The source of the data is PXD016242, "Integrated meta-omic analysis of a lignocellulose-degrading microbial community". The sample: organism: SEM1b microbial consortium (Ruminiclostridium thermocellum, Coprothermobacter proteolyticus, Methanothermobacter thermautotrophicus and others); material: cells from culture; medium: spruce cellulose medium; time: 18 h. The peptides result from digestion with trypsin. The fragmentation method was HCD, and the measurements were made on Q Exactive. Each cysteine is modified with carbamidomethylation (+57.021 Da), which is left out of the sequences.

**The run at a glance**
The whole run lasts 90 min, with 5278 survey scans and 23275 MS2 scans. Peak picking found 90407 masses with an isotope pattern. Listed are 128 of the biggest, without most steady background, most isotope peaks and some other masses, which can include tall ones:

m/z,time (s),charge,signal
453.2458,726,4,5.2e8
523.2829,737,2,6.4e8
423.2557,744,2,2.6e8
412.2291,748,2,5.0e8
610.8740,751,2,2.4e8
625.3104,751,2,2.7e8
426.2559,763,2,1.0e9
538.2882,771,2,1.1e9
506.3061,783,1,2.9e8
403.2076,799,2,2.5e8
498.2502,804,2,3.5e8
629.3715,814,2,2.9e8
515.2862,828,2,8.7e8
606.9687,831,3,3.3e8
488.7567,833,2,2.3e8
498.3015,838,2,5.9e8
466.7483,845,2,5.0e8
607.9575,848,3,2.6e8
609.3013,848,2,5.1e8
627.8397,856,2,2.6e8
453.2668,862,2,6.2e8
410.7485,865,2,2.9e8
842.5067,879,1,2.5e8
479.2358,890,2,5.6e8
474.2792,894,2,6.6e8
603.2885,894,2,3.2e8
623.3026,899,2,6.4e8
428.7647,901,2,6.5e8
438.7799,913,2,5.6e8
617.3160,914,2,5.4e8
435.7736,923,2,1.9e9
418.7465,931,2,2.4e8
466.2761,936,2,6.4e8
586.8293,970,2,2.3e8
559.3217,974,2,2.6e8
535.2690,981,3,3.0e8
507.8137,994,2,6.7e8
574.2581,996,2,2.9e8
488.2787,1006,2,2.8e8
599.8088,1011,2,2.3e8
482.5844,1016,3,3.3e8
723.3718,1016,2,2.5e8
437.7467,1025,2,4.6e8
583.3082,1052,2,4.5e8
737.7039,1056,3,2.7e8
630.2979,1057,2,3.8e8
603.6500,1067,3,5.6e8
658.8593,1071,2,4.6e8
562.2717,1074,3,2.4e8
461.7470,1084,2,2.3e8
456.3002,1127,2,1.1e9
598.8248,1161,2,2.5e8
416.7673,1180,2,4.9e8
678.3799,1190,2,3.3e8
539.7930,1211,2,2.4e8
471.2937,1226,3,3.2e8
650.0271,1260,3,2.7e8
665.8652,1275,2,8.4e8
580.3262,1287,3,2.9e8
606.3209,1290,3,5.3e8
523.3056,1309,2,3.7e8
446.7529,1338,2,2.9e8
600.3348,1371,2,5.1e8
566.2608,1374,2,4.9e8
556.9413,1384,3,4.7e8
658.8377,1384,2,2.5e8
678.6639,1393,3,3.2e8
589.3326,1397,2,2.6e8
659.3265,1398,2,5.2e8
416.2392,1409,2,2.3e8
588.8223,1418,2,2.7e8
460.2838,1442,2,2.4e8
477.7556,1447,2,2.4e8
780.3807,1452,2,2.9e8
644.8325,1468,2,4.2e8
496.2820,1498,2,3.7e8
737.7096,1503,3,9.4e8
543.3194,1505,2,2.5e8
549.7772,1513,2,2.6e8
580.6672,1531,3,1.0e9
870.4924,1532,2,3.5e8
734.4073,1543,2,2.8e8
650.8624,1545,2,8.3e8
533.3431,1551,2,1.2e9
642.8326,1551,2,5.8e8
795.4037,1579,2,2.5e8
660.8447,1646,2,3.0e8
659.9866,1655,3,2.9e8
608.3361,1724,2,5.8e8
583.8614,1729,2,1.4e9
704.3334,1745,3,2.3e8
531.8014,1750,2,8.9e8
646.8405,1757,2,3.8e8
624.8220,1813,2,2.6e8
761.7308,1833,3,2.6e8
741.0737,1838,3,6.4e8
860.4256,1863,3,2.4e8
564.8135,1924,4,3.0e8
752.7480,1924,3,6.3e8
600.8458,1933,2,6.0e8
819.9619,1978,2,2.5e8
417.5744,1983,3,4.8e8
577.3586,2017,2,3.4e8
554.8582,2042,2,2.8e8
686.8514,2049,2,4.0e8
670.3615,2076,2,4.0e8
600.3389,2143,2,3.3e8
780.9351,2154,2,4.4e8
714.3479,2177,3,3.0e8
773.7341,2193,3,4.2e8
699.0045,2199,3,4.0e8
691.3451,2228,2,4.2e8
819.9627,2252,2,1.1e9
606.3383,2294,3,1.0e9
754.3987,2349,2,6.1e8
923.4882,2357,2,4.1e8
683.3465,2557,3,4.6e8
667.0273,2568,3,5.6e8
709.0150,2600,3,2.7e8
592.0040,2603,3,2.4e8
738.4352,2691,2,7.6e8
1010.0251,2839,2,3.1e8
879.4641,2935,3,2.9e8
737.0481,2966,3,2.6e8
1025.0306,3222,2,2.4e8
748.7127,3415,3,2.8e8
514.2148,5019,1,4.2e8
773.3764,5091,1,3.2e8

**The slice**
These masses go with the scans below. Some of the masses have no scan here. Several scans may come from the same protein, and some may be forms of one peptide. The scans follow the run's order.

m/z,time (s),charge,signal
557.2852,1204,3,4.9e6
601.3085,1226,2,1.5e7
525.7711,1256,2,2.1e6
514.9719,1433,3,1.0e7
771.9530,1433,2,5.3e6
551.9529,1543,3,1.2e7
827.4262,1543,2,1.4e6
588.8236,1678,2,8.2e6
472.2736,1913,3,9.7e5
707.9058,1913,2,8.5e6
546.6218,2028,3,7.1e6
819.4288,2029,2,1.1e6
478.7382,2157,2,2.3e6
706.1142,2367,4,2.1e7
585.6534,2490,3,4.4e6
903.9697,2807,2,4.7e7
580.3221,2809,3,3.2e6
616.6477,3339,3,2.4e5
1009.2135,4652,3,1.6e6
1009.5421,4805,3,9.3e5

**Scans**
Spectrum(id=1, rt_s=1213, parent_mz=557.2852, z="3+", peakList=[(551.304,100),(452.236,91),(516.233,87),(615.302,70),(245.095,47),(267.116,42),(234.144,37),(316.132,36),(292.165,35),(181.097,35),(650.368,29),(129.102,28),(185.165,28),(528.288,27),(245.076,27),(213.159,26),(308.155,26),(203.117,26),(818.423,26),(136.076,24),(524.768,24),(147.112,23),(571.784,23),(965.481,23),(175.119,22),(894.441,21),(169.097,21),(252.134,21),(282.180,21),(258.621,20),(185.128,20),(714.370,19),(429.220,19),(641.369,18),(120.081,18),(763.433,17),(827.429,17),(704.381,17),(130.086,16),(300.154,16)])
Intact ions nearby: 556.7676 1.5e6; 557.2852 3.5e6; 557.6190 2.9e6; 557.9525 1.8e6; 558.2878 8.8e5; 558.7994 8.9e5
Rank 1: M[+15.9949]PAIVLADEVVGHM[+15.9949]R (confidence 0.98)
Protein: OorA subunit of 2-oxoglutarate:acceptor oxidoreductase (COPRO5265_1079, B5Y9E3, Coprothermobacter proteolyticus)
Explained peaks: y1 (175.119), y4 (516.233), y4²⁺ (258.621), y5 (615.302), y5²⁺ (308.155), y6 (714.370), y10²⁺ (571.784), b2 (245.095), b3 (316.132), b4 (429.220), b5 (528.288), b6 (641.369), b8 (827.429), y4-CH4SO (452.236), y5-CH4SO (551.304), y6-CH4SO (650.368), y8-CH4SO (894.441), y9-CH4SO (965.481), b2-CH4SO (181.097), b3-CH4SO (252.134), b8-CH4SO (763.433), internal PAI (282.180), internal LAD (300.154)

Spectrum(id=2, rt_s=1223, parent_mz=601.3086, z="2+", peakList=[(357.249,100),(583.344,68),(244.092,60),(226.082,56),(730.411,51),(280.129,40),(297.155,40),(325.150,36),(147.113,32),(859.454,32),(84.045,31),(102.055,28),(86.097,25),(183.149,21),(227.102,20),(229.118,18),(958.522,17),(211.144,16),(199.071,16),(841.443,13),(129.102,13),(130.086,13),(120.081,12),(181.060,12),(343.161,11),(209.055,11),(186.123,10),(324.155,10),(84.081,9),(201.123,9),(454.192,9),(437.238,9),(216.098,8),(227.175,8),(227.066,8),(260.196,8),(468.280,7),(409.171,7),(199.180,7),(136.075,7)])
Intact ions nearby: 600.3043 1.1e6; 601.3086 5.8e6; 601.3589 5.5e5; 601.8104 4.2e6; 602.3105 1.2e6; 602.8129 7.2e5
Rank 1: ENVEFPEPIK (confidence 0.99)
Protein: OorA subunit of 2-oxoglutarate:acceptor oxidoreductase (COPRO5265_1079, B5Y9E3, Coprothermobacter proteolyticus)
Explained peaks: y1 (147.113), y2 (260.196), y3 (357.249), y5 (583.344), y6 (730.411), y7 (859.454), y8 (958.522), b2 (244.092), b3 (343.161), y1-H2O (129.102), y1-NH3 (130.086), y4-H2O (468.280), y7-H2O (841.443), b2-H2O (226.082), b2-NH3 (227.066), b3-H2O (325.150), b4-H2O (454.192), a1 (102.055), a2 (216.098), internal PI-CO (183.149), internal VE-CO (201.123), internal PI (211.144), internal PE (227.102), internal VE (229.118), internal PEP (324.155), internal PEPI (437.238), imm(E-H2O) (84.045), imm(K-NH3) (84.081), imm(L/I) (86.097), imm(F) (120.081)

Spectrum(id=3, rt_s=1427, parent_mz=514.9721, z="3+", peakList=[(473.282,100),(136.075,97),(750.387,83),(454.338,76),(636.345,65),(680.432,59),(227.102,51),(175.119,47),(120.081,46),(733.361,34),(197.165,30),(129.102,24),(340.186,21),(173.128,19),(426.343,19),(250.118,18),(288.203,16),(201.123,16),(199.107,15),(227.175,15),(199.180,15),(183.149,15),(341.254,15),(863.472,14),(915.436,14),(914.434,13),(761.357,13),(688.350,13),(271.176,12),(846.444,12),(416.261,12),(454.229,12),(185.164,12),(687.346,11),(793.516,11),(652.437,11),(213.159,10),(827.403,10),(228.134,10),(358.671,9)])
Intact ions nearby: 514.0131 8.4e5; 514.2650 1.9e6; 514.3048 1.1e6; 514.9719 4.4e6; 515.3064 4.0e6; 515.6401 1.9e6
Rank 1: KIVIPEINYGQLR (confidence 0.99)
Protein: OorA subunit of 2-oxoglutarate:acceptor oxidoreductase (COPRO5265_1079, B5Y9E3, Coprothermobacter proteolyticus)
Explained peaks: y1 (175.119), y2 (288.203), y3 (416.261), y4 (473.282), y5 (636.345), y6 (750.387), y7 (863.472), b3 (341.254), b4 (454.338), b6 (680.432), b7 (793.516), y2-NH3 (271.176), y6-NH3 (733.361), y7-NH3 (846.444), a4 (426.343), a6 (652.437), internal IV-CO (185.164), internal PE-CO (199.107), internal IV (213.159), internal PE (227.102), internal IN (228.134), internal IPE (340.186), internal PEIN (454.229), imm(Y) (136.075)

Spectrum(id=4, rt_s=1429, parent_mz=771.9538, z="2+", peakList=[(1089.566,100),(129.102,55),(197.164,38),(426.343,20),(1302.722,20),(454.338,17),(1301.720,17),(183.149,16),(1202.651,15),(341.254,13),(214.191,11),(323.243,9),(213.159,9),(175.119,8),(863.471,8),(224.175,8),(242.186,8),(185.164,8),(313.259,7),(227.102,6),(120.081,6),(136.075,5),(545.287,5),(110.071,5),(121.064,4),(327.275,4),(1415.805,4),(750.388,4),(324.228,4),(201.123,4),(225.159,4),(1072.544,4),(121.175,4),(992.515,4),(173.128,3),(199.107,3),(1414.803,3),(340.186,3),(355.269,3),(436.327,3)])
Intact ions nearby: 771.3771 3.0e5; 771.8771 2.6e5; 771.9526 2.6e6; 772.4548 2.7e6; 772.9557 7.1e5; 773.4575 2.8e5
The same neutral mass as scan 3, at another charge and at about the same time. Shared peaks include that scan's b3, b4, y1, y6 and y7.
Rank 1: KIVIPEINYGQLR (confidence 0.99)
Protein: OorA subunit of 2-oxoglutarate:acceptor oxidoreductase (COPRO5265_1079, B5Y9E3, Coprothermobacter proteolyticus)
Explained peaks: y1 (175.119), y6 (750.388), y7 (863.471), y8 (992.515), y9 (1089.566), y9²⁺ (545.287), y10 (1202.651), y11 (1301.720), y12 (1414.803), b2 (242.186), b3 (341.254), b4 (454.338), y9-NH3 (1072.544), b2-H2O (224.175), b2-NH3 (225.159), b3-H2O (323.243), b3-NH3 (324.228), b4-H2O (436.327), a2 (214.191), a3 (313.259), a4 (426.343), internal IV-CO (185.164), internal PE-CO (199.107), internal IV (213.159), internal PE (227.102), internal IPE (340.186), imm(Y) (136.075), y11+i (1302.722), y12+i (1415.805)

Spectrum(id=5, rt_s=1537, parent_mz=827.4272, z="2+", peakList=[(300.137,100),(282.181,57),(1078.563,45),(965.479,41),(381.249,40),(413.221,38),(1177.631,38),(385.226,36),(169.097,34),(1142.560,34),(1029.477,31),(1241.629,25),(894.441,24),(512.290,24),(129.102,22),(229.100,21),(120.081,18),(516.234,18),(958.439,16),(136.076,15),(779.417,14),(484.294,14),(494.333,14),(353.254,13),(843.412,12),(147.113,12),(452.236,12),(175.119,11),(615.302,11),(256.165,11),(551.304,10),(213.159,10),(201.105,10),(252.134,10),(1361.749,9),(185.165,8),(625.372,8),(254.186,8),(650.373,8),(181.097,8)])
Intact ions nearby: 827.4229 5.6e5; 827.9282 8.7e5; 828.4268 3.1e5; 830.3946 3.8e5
Relative to scan 1, this peptide measures about 15.99 Da lighter. Recurring here: scan 1's y1, y4 and y5. Moved by the same mass: that scan's b2 to 229.100, b3 to 300.137, b4 to 413.221, b5 to 512.290, b6 to 625.372.
Rank 1: MPAIVLADEVVGHM[+15.9949]R (confidence 0.99)
Protein: OorA subunit of 2-oxoglutarate:acceptor oxidoreductase (COPRO5265_1079, B5Y9E3, Coprothermobacter proteolyticus)
Explained peaks: y1 (175.119), y4 (516.234), y5 (615.302), y7 (843.412), y8 (958.439), y9 (1029.477), y10 (1142.560), y11 (1241.629), b2 (229.100), b3 (300.137), b4 (413.221), b5 (512.290), b6 (625.372), y4-CH4SO (452.236), y5-CH4SO (551.304), y6-CH4SO (650.373), y7-CH4SO (779.417), y8-CH4SO (894.441), y9-CH4SO (965.479), y10-CH4SO (1078.563), y13-CH4SO (1361.749), b12-H2O (1177.631), a2 (201.105), a4 (385.226), a5 (484.294), internal PA (169.097), internal IV-CO (185.165), internal IV (213.159), internal VVG (256.165), internal PAI (282.181), internal PAIV (381.249), internal PAIVL (494.333)

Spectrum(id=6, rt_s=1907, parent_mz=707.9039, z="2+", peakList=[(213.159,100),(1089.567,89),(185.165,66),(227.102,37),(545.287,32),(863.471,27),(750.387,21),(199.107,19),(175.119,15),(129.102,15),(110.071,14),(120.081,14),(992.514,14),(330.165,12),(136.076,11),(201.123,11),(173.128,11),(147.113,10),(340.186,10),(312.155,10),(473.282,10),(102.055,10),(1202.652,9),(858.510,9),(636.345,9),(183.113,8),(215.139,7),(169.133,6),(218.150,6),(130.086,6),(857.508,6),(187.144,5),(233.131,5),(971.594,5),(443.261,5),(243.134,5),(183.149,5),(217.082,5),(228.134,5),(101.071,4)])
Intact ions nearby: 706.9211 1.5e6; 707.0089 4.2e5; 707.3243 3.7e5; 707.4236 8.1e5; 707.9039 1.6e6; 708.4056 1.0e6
Against scan 4, this peptide measures about 128.10 Da lighter. Shared peaks include scan 4's y1, y6, y7, y8, y9, y9²⁺ and y10. Shifted by that mass: that scan's b3 to 213.159 (b2 here).
Rank 1: IVIPEINYGQLR (confidence 0.99)
Protein: OorA subunit of 2-oxoglutarate:acceptor oxidoreductase (COPRO5265_1079, B5Y9E3, Coprothermobacter proteolyticus)
Explained peaks: y1 (175.119), y4 (473.282), y5 (636.345), y6 (750.387), y7 (863.471), y8 (992.514), y9 (1089.567), y9²⁺ (545.287), y10 (1202.652), b2 (213.159), a2 (185.165), internal PE-CO (199.107), internal EI-CO (215.139), internal PE (227.102), internal IN (228.134), internal EI (243.134), internal IPE (340.186), imm(Q) (101.071), imm(E) (102.055), imm(Y) (136.076)

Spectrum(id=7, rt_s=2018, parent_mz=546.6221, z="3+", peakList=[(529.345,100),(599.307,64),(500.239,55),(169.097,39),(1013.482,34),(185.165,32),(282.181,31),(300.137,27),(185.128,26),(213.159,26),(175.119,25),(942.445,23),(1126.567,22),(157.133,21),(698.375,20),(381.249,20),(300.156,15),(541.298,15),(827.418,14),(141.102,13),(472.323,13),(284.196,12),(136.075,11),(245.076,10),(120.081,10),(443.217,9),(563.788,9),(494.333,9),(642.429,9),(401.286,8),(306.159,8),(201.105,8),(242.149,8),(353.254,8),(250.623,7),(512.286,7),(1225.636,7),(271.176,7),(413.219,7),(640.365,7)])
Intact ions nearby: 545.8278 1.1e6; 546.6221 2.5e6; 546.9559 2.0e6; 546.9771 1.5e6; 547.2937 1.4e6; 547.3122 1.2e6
Compared with scan 5, the neutral mass is about 16.00 Da lighter. The peaks in common include scan 5's b3, b4, b5 and y1. Shifted by that mass: scan 5's y4 to 500.239, y5 to 599.307, y7 to 827.418, y8 to 942.445, y9 to 1013.482.
Rank 1: MPAIVLADEVVGHMR (confidence 0.99)
Protein: OorA subunit of 2-oxoglutarate:acceptor oxidoreductase (COPRO5265_1079, B5Y9E3, Coprothermobacter proteolyticus)
Explained peaks: y1 (175.119), y2 (306.159), y3 (443.217), y4 (500.239), y4²⁺ (250.623), y5 (599.307), y5²⁺ (300.156), y6 (698.375), y7 (827.418), y8 (942.445), y9 (1013.482), y10 (1126.567), y10²⁺ (563.788), y11 (1225.636), b3 (300.137), b4 (413.219), b5 (512.286), a2 (201.105), internal PA-CO (141.102), internal AI-CO (157.133), internal PA (169.097), internal AI (185.128), internal IV-CO (185.165), internal IV (213.159), internal DE (245.076), internal PAI (282.181), internal AIV (284.196), internal PAIV (381.249), internal PAIVL (494.333)
Apparently also in the isolation window: LLDQAVAGDNIGALLR/3 at m/z 546.98, with y3 (401.286), y4 (472.323), y5 (529.345), b5 (541.298), b6 (640.365), y6 (642.429)

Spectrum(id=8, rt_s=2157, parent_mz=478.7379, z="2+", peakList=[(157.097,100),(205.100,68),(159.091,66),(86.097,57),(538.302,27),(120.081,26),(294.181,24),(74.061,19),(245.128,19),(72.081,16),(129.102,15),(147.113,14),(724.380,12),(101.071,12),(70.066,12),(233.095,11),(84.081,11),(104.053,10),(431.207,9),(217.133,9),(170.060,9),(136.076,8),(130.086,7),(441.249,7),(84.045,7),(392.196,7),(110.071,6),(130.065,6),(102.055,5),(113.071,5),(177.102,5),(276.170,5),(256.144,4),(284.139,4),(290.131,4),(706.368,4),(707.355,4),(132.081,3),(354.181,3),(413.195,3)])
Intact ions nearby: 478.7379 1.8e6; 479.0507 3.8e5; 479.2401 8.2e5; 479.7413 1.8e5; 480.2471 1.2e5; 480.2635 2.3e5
Rank 1: TMWPFFK (confidence 0.99)
Protein: OorA subunit of 2-oxoglutarate:acceptor oxidoreductase (COPRO5265_1079, B5Y9E3, Coprothermobacter proteolyticus)
Explained peaks: y1 (147.113), y2 (294.181), y3 (441.249), y4 (538.302), y5 (724.380), b2 (233.095), y1-H2O (129.102), y1-NH3 (130.086), y2-H2O (276.170), y5-NH3 (707.355), y5-NH3²⁺ (354.181), a1 (74.061), a2 (205.100), internal PF-CO (217.133), internal PF (245.128), internal WP-CO (256.144), internal WP (284.139), internal PFF (392.196), internal WPF (431.207), imm(P) (70.066), imm(K-NH3) (84.081), imm(M) (104.053), imm(F) (120.081), imm(W) (159.091)

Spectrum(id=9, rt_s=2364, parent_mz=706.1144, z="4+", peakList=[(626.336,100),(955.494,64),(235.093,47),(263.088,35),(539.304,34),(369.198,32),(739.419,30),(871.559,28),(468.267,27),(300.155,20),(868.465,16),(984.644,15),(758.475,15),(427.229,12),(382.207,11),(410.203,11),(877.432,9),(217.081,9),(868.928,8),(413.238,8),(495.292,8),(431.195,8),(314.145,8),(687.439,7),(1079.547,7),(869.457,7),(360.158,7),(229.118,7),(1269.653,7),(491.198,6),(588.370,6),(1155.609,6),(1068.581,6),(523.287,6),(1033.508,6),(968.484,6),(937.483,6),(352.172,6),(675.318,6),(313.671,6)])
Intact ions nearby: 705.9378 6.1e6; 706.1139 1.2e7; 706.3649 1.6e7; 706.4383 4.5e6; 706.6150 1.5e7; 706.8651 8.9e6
Rank 1: none found

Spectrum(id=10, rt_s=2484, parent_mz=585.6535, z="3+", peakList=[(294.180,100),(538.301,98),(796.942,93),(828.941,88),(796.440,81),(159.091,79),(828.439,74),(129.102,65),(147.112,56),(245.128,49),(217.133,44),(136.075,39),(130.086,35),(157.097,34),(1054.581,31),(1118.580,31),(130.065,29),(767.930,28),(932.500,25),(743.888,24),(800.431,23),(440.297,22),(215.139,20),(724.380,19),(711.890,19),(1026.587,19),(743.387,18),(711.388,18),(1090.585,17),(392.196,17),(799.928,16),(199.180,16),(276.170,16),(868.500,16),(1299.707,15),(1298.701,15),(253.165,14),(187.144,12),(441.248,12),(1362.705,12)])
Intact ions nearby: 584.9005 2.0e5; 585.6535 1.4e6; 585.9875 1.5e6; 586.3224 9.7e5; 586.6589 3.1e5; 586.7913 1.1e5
Compared with scan 8, the neutral mass is about 798.48 Da heavier. The peaks in common include that scan's y1, y2, y3, y4 and y5.
Rank 1: VGLIRPFTM[+15.9949]WPFFK (confidence 0.99)
Protein: OorA subunit of 2-oxoglutarate:acceptor oxidoreductase (COPRO5265_1079, B5Y9E3, Coprothermobacter proteolyticus)
Explained peaks: y1 (147.112), y2 (294.180), y3 (441.248), y4 (538.301), y5 (724.380), y11²⁺ (743.387), y12²⁺ (799.928), y13²⁺ (828.439), b2 (157.097), y1-NH3 (130.086), y2-H2O (276.170), y11-CH4SO²⁺ (711.388), y12-CH4SO²⁺ (767.930), y13-CH4SO²⁺ (796.440), a2 (129.102), internal PF-CO (217.133), internal PF (245.128), internal PFF (392.196), internal GLIR (440.297), imm(W) (159.091), y11-CH4SO²⁺+i (711.890), y11²⁺+i (743.888), y13-CH4SO²⁺+i (796.942), y12²⁺+i (800.431), y13²⁺+i (828.941)

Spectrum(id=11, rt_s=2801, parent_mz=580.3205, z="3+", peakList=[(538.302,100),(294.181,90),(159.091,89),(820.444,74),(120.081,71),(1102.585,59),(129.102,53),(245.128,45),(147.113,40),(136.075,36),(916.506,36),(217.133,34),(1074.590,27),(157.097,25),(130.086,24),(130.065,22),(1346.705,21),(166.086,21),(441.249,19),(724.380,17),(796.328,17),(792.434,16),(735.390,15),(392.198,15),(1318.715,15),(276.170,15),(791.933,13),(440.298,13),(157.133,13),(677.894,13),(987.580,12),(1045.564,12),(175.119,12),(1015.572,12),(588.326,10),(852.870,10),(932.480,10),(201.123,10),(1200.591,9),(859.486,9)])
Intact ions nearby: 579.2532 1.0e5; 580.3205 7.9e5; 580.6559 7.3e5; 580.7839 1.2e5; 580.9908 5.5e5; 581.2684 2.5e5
Relative to scan 10, the neutral mass is about 16.00 Da lighter. The peaks in common include scan 10's b2, y1, y2, y3, y4 and y5. Moved by the same mass, divided by the ion's charge: that scan's y11²⁺ to 735.390, y12²⁺ to 791.933, y13²⁺ to 820.444.
Rank 1: VGLIRPFTMWPFFK (confidence 0.99)
Protein: OorA subunit of 2-oxoglutarate:acceptor oxidoreductase (COPRO5265_1079, B5Y9E3, Coprothermobacter proteolyticus)
Explained peaks: y1 (147.113), y2 (294.181), y3 (441.249), y4 (538.302), y5 (724.380), y9 (1200.591), y11²⁺ (735.390), y12²⁺ (791.933), y13²⁺ (820.444), b2 (157.097), b9 (1015.572), y1-NH3 (130.086), y2-H2O (276.170), a2 (129.102), a9 (987.580), internal PF-CO (217.133), internal PF (245.128), internal PFF (392.198), internal GLIR (440.298), imm(F) (120.081), imm(W) (159.091), y12²⁺+i (792.434)

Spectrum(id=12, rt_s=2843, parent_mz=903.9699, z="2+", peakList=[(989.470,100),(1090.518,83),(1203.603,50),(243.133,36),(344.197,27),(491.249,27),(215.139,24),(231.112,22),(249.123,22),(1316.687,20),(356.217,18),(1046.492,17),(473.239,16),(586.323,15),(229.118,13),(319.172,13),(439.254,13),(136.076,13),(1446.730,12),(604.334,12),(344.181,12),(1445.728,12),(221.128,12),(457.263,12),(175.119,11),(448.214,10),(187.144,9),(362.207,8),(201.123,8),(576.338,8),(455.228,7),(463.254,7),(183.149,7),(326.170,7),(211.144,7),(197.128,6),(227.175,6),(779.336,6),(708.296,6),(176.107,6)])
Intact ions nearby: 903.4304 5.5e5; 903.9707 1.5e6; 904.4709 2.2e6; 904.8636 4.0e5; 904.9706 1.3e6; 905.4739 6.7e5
Rank 1: unassigned

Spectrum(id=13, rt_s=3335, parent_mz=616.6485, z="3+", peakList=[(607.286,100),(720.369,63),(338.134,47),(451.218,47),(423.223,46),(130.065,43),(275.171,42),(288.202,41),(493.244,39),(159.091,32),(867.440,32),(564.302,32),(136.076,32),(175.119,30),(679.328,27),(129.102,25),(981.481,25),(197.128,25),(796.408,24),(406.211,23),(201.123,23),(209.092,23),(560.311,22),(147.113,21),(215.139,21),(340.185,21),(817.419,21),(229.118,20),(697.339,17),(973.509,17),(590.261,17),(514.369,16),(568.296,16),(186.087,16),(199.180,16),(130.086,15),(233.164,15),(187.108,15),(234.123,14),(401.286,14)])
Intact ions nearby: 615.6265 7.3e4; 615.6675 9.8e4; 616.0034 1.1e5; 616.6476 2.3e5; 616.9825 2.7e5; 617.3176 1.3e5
Rank 1: EPEIIDVANFLNSMGAK (confidence 0.75)
Explained peaks: y1 (147.113), y3 (275.171), y4 (406.211), y5 (493.244), y6 (607.286), y7 (720.369), b6 (697.339), b7 (796.408), b8 (867.440), b9 (981.481), y1-H2O (129.102), y1-NH3 (130.086), y2-NH3 (201.123), y6-NH3 (590.261), b2-H2O (209.092), b3-H2O (338.134), b4-H2O (451.218), b5-H2O (564.302), b6-H2O (679.328), internal AN (186.087), internal ID (229.118), internal PEI (340.185), internal PEIID (568.296)

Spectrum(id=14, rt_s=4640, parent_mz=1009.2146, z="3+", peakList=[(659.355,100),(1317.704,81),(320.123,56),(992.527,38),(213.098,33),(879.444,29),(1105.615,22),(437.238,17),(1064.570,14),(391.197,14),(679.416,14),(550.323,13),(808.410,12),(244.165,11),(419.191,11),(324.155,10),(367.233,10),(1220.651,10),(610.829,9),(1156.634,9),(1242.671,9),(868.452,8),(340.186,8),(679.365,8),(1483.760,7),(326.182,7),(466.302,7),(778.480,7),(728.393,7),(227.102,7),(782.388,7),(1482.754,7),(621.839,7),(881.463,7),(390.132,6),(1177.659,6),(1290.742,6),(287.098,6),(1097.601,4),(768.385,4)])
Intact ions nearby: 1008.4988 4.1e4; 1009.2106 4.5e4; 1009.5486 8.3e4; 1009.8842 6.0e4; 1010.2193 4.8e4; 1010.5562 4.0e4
Rank 1: GFDVPVLGVNVVNGDLIPPELIEEAILHG (confidence 0.90)
Protein: OorA subunit of 2-oxoglutarate:acceptor oxidoreductase (COPRO5265_1079, B5Y9E3, Coprothermobacter proteolyticus)
Explained peaks: y2 (213.098), y3 (326.182), y7 (768.385), y8 (881.463), y11 (1220.651), y11²⁺ (610.829), y12 (1317.704), y12²⁺ (659.355), b3 (320.123), b4 (419.191), b7 (728.393), b11 (1097.601), b15 (1482.754), a4 (391.197), internal PE (227.102), internal NGD (287.098), internal PPE (324.155), internal PEL (340.186), internal PVLG (367.233), internal IPPE (437.238), internal PVLGV (466.302), internal PPELI (550.323), internal PPELIE (679.365), b15+i (1483.760)

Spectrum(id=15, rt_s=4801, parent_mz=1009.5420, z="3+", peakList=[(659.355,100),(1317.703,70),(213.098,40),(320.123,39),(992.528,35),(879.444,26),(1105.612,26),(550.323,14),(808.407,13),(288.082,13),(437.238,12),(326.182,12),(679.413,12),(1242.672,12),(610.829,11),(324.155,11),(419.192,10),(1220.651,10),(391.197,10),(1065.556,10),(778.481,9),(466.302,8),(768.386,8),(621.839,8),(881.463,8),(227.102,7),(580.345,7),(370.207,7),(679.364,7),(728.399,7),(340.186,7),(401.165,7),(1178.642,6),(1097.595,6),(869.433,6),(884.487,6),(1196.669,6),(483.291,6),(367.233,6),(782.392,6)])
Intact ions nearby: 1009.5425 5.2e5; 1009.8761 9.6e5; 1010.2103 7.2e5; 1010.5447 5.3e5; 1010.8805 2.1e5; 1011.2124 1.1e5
Against scan 14, this peptide measures about 0.98 Da heavier. Recurring here: that scan's y2, y3, y7, y8, y11, y11²⁺, y12 and y12²⁺.
Rank 1: GFDVPVLGVNVVN[+0.9840]GDLIPPELIEEAILHG (confidence 0.75) / GFDVPVLGVNVVNGDLIPPELIEEAILHG with an M+1 precursor (confidence 0.05)
Either deamidation, or the instrument picked a heavier isotope.
Protein: OorA subunit of 2-oxoglutarate:acceptor oxidoreductase (COPRO5265_1079, B5Y9E3, Coprothermobacter proteolyticus), if the peptide is right
Explained peaks (first sequence): y2 (213.098), y3 (326.182), y7 (768.386), y8 (881.463), y11 (1220.651), y11²⁺ (610.829), y12 (1317.703), y12²⁺ (659.355), b3 (320.123), b4 (419.192), b7 (728.399), b9 (884.487), b11 (1097.595), b12 (1196.669), a4 (391.197), internal PE (227.102), internal N[+0.9840]GD (288.082), internal PPE (324.155), internal PEL (340.186), internal PVLG (367.233), internal GVNV (370.207), internal N[+0.9840]GDL (401.165), internal IPPE (437.238), internal PVLGV (466.302), internal PPELI (550.323), internal PVLGVN (580.345), internal PPELIE (679.364)

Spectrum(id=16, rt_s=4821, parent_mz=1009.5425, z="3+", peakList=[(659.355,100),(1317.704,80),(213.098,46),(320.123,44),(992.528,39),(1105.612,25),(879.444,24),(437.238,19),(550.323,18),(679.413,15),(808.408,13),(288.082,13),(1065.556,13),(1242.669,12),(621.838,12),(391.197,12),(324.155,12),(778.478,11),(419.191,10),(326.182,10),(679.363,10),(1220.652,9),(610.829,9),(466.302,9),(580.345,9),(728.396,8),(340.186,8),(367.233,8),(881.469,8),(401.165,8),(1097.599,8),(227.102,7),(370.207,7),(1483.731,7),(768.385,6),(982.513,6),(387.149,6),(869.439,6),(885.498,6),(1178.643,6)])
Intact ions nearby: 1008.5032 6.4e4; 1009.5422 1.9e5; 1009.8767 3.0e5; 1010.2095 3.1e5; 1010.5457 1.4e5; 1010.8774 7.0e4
Relative to scan 14, the neutral mass is about 0.98 Da heavier. Shared peaks include scan 14's y2, y3, y7, y8, y11, y11²⁺, y12 and y12²⁺. Moved by the same mass: scan 14's b15 to 1483.731.
Rank 1: GFDVPVLGVNVVN[+0.9840]GDLIPPELIEEAILHG (confidence 0.80)
Protein: OorA subunit of 2-oxoglutarate:acceptor oxidoreductase (COPRO5265_1079, B5Y9E3, Coprothermobacter proteolyticus), if the peptide is right
Explained peaks: y2 (213.098), y3 (326.182), y7 (768.385), y8 (881.469), y11 (1220.652), y11²⁺ (610.829), y12 (1317.704), y12²⁺ (659.355), b3 (320.123), b4 (419.191), b7 (728.396), b11 (1097.599), b15 (1483.731), b12-H2O (1178.643), a4 (391.197), internal PE (227.102), internal N[+0.9840]GD (288.082), internal PPE (324.155), internal PEL (340.186), internal PVLG (367.233), internal GVNV (370.207), internal VN[+0.9840]GD (387.149), internal N[+0.9840]GDL (401.165), internal IPPE (437.238), internal PVLGV (466.302), internal PPELI (550.323), internal PVLGVN (580.345), internal PPELIE (679.363)

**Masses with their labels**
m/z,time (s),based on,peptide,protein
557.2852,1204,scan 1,M[+15.9949]PAIVLADEVVGHM[+15.9949]R,OorA subunit of 2-oxoglutarate:acceptor oxidoreductase (B5Y9E3)
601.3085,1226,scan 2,ENVEFPEPIK,OorA subunit of 2-oxoglutarate:acceptor oxidoreductase (B5Y9E3)
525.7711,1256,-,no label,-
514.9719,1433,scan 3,KIVIPEINYGQLR,OorA subunit of 2-oxoglutarate:acceptor oxidoreductase (B5Y9E3)
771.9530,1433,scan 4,KIVIPEINYGQLR,OorA subunit of 2-oxoglutarate:acceptor oxidoreductase (B5Y9E3)
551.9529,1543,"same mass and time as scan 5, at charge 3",MPAIVLADEVVGHM[+15.9949]R,OorA subunit of 2-oxoglutarate:acceptor oxidoreductase (B5Y9E3)
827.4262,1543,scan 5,MPAIVLADEVVGHM[+15.9949]R,OorA subunit of 2-oxoglutarate:acceptor oxidoreductase (B5Y9E3)
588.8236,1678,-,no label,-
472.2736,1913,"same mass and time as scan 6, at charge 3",IVIPEINYGQLR,OorA subunit of 2-oxoglutarate:acceptor oxidoreductase (B5Y9E3)
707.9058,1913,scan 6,IVIPEINYGQLR,OorA subunit of 2-oxoglutarate:acceptor oxidoreductase (B5Y9E3)
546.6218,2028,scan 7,MPAIVLADEVVGHMR,OorA subunit of 2-oxoglutarate:acceptor oxidoreductase (B5Y9E3)
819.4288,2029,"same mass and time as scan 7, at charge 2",MPAIVLADEVVGHMR,OorA subunit of 2-oxoglutarate:acceptor oxidoreductase (B5Y9E3)
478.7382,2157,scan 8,TMWPFFK,OorA subunit of 2-oxoglutarate:acceptor oxidoreductase (B5Y9E3)
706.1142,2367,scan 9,no label,-
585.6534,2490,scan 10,VGLIRPFTM[+15.9949]WPFFK,OorA subunit of 2-oxoglutarate:acceptor oxidoreductase (B5Y9E3)
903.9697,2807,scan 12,no label,-
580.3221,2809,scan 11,VGLIRPFTMWPFFK,OorA subunit of 2-oxoglutarate:acceptor oxidoreductase (B5Y9E3)
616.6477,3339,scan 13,EPEIIDVANFLNSMGAK (uncertain),-
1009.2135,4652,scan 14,GFDVPVLGVNVVNGDLIPPELIEEAILHG,OorA subunit of 2-oxoglutarate:acceptor oxidoreductase (B5Y9E3)
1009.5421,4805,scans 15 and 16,GFDVPVLGVNVVN[+0.9840]GDLIPPELIEEAILHG (uncertain),"OorA subunit of 2-oxoglutarate:acceptor oxidoreductase (B5Y9E3), if the peptide is right"

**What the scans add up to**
- Scans 1, 2, 3, 4, 5, 6, 7, 8, 10, 11 and 14: 7 peptides of OorA subunit of 2-oxoglutarate:acceptor oxidoreductase (COPRO5265_1079, B5Y9E3, Coprothermobacter proteolyticus). These scans cover residues 161-185, 298-311, 325-337 and 346-374 of its 374 residues. Scans 15 and 16 may belong here too.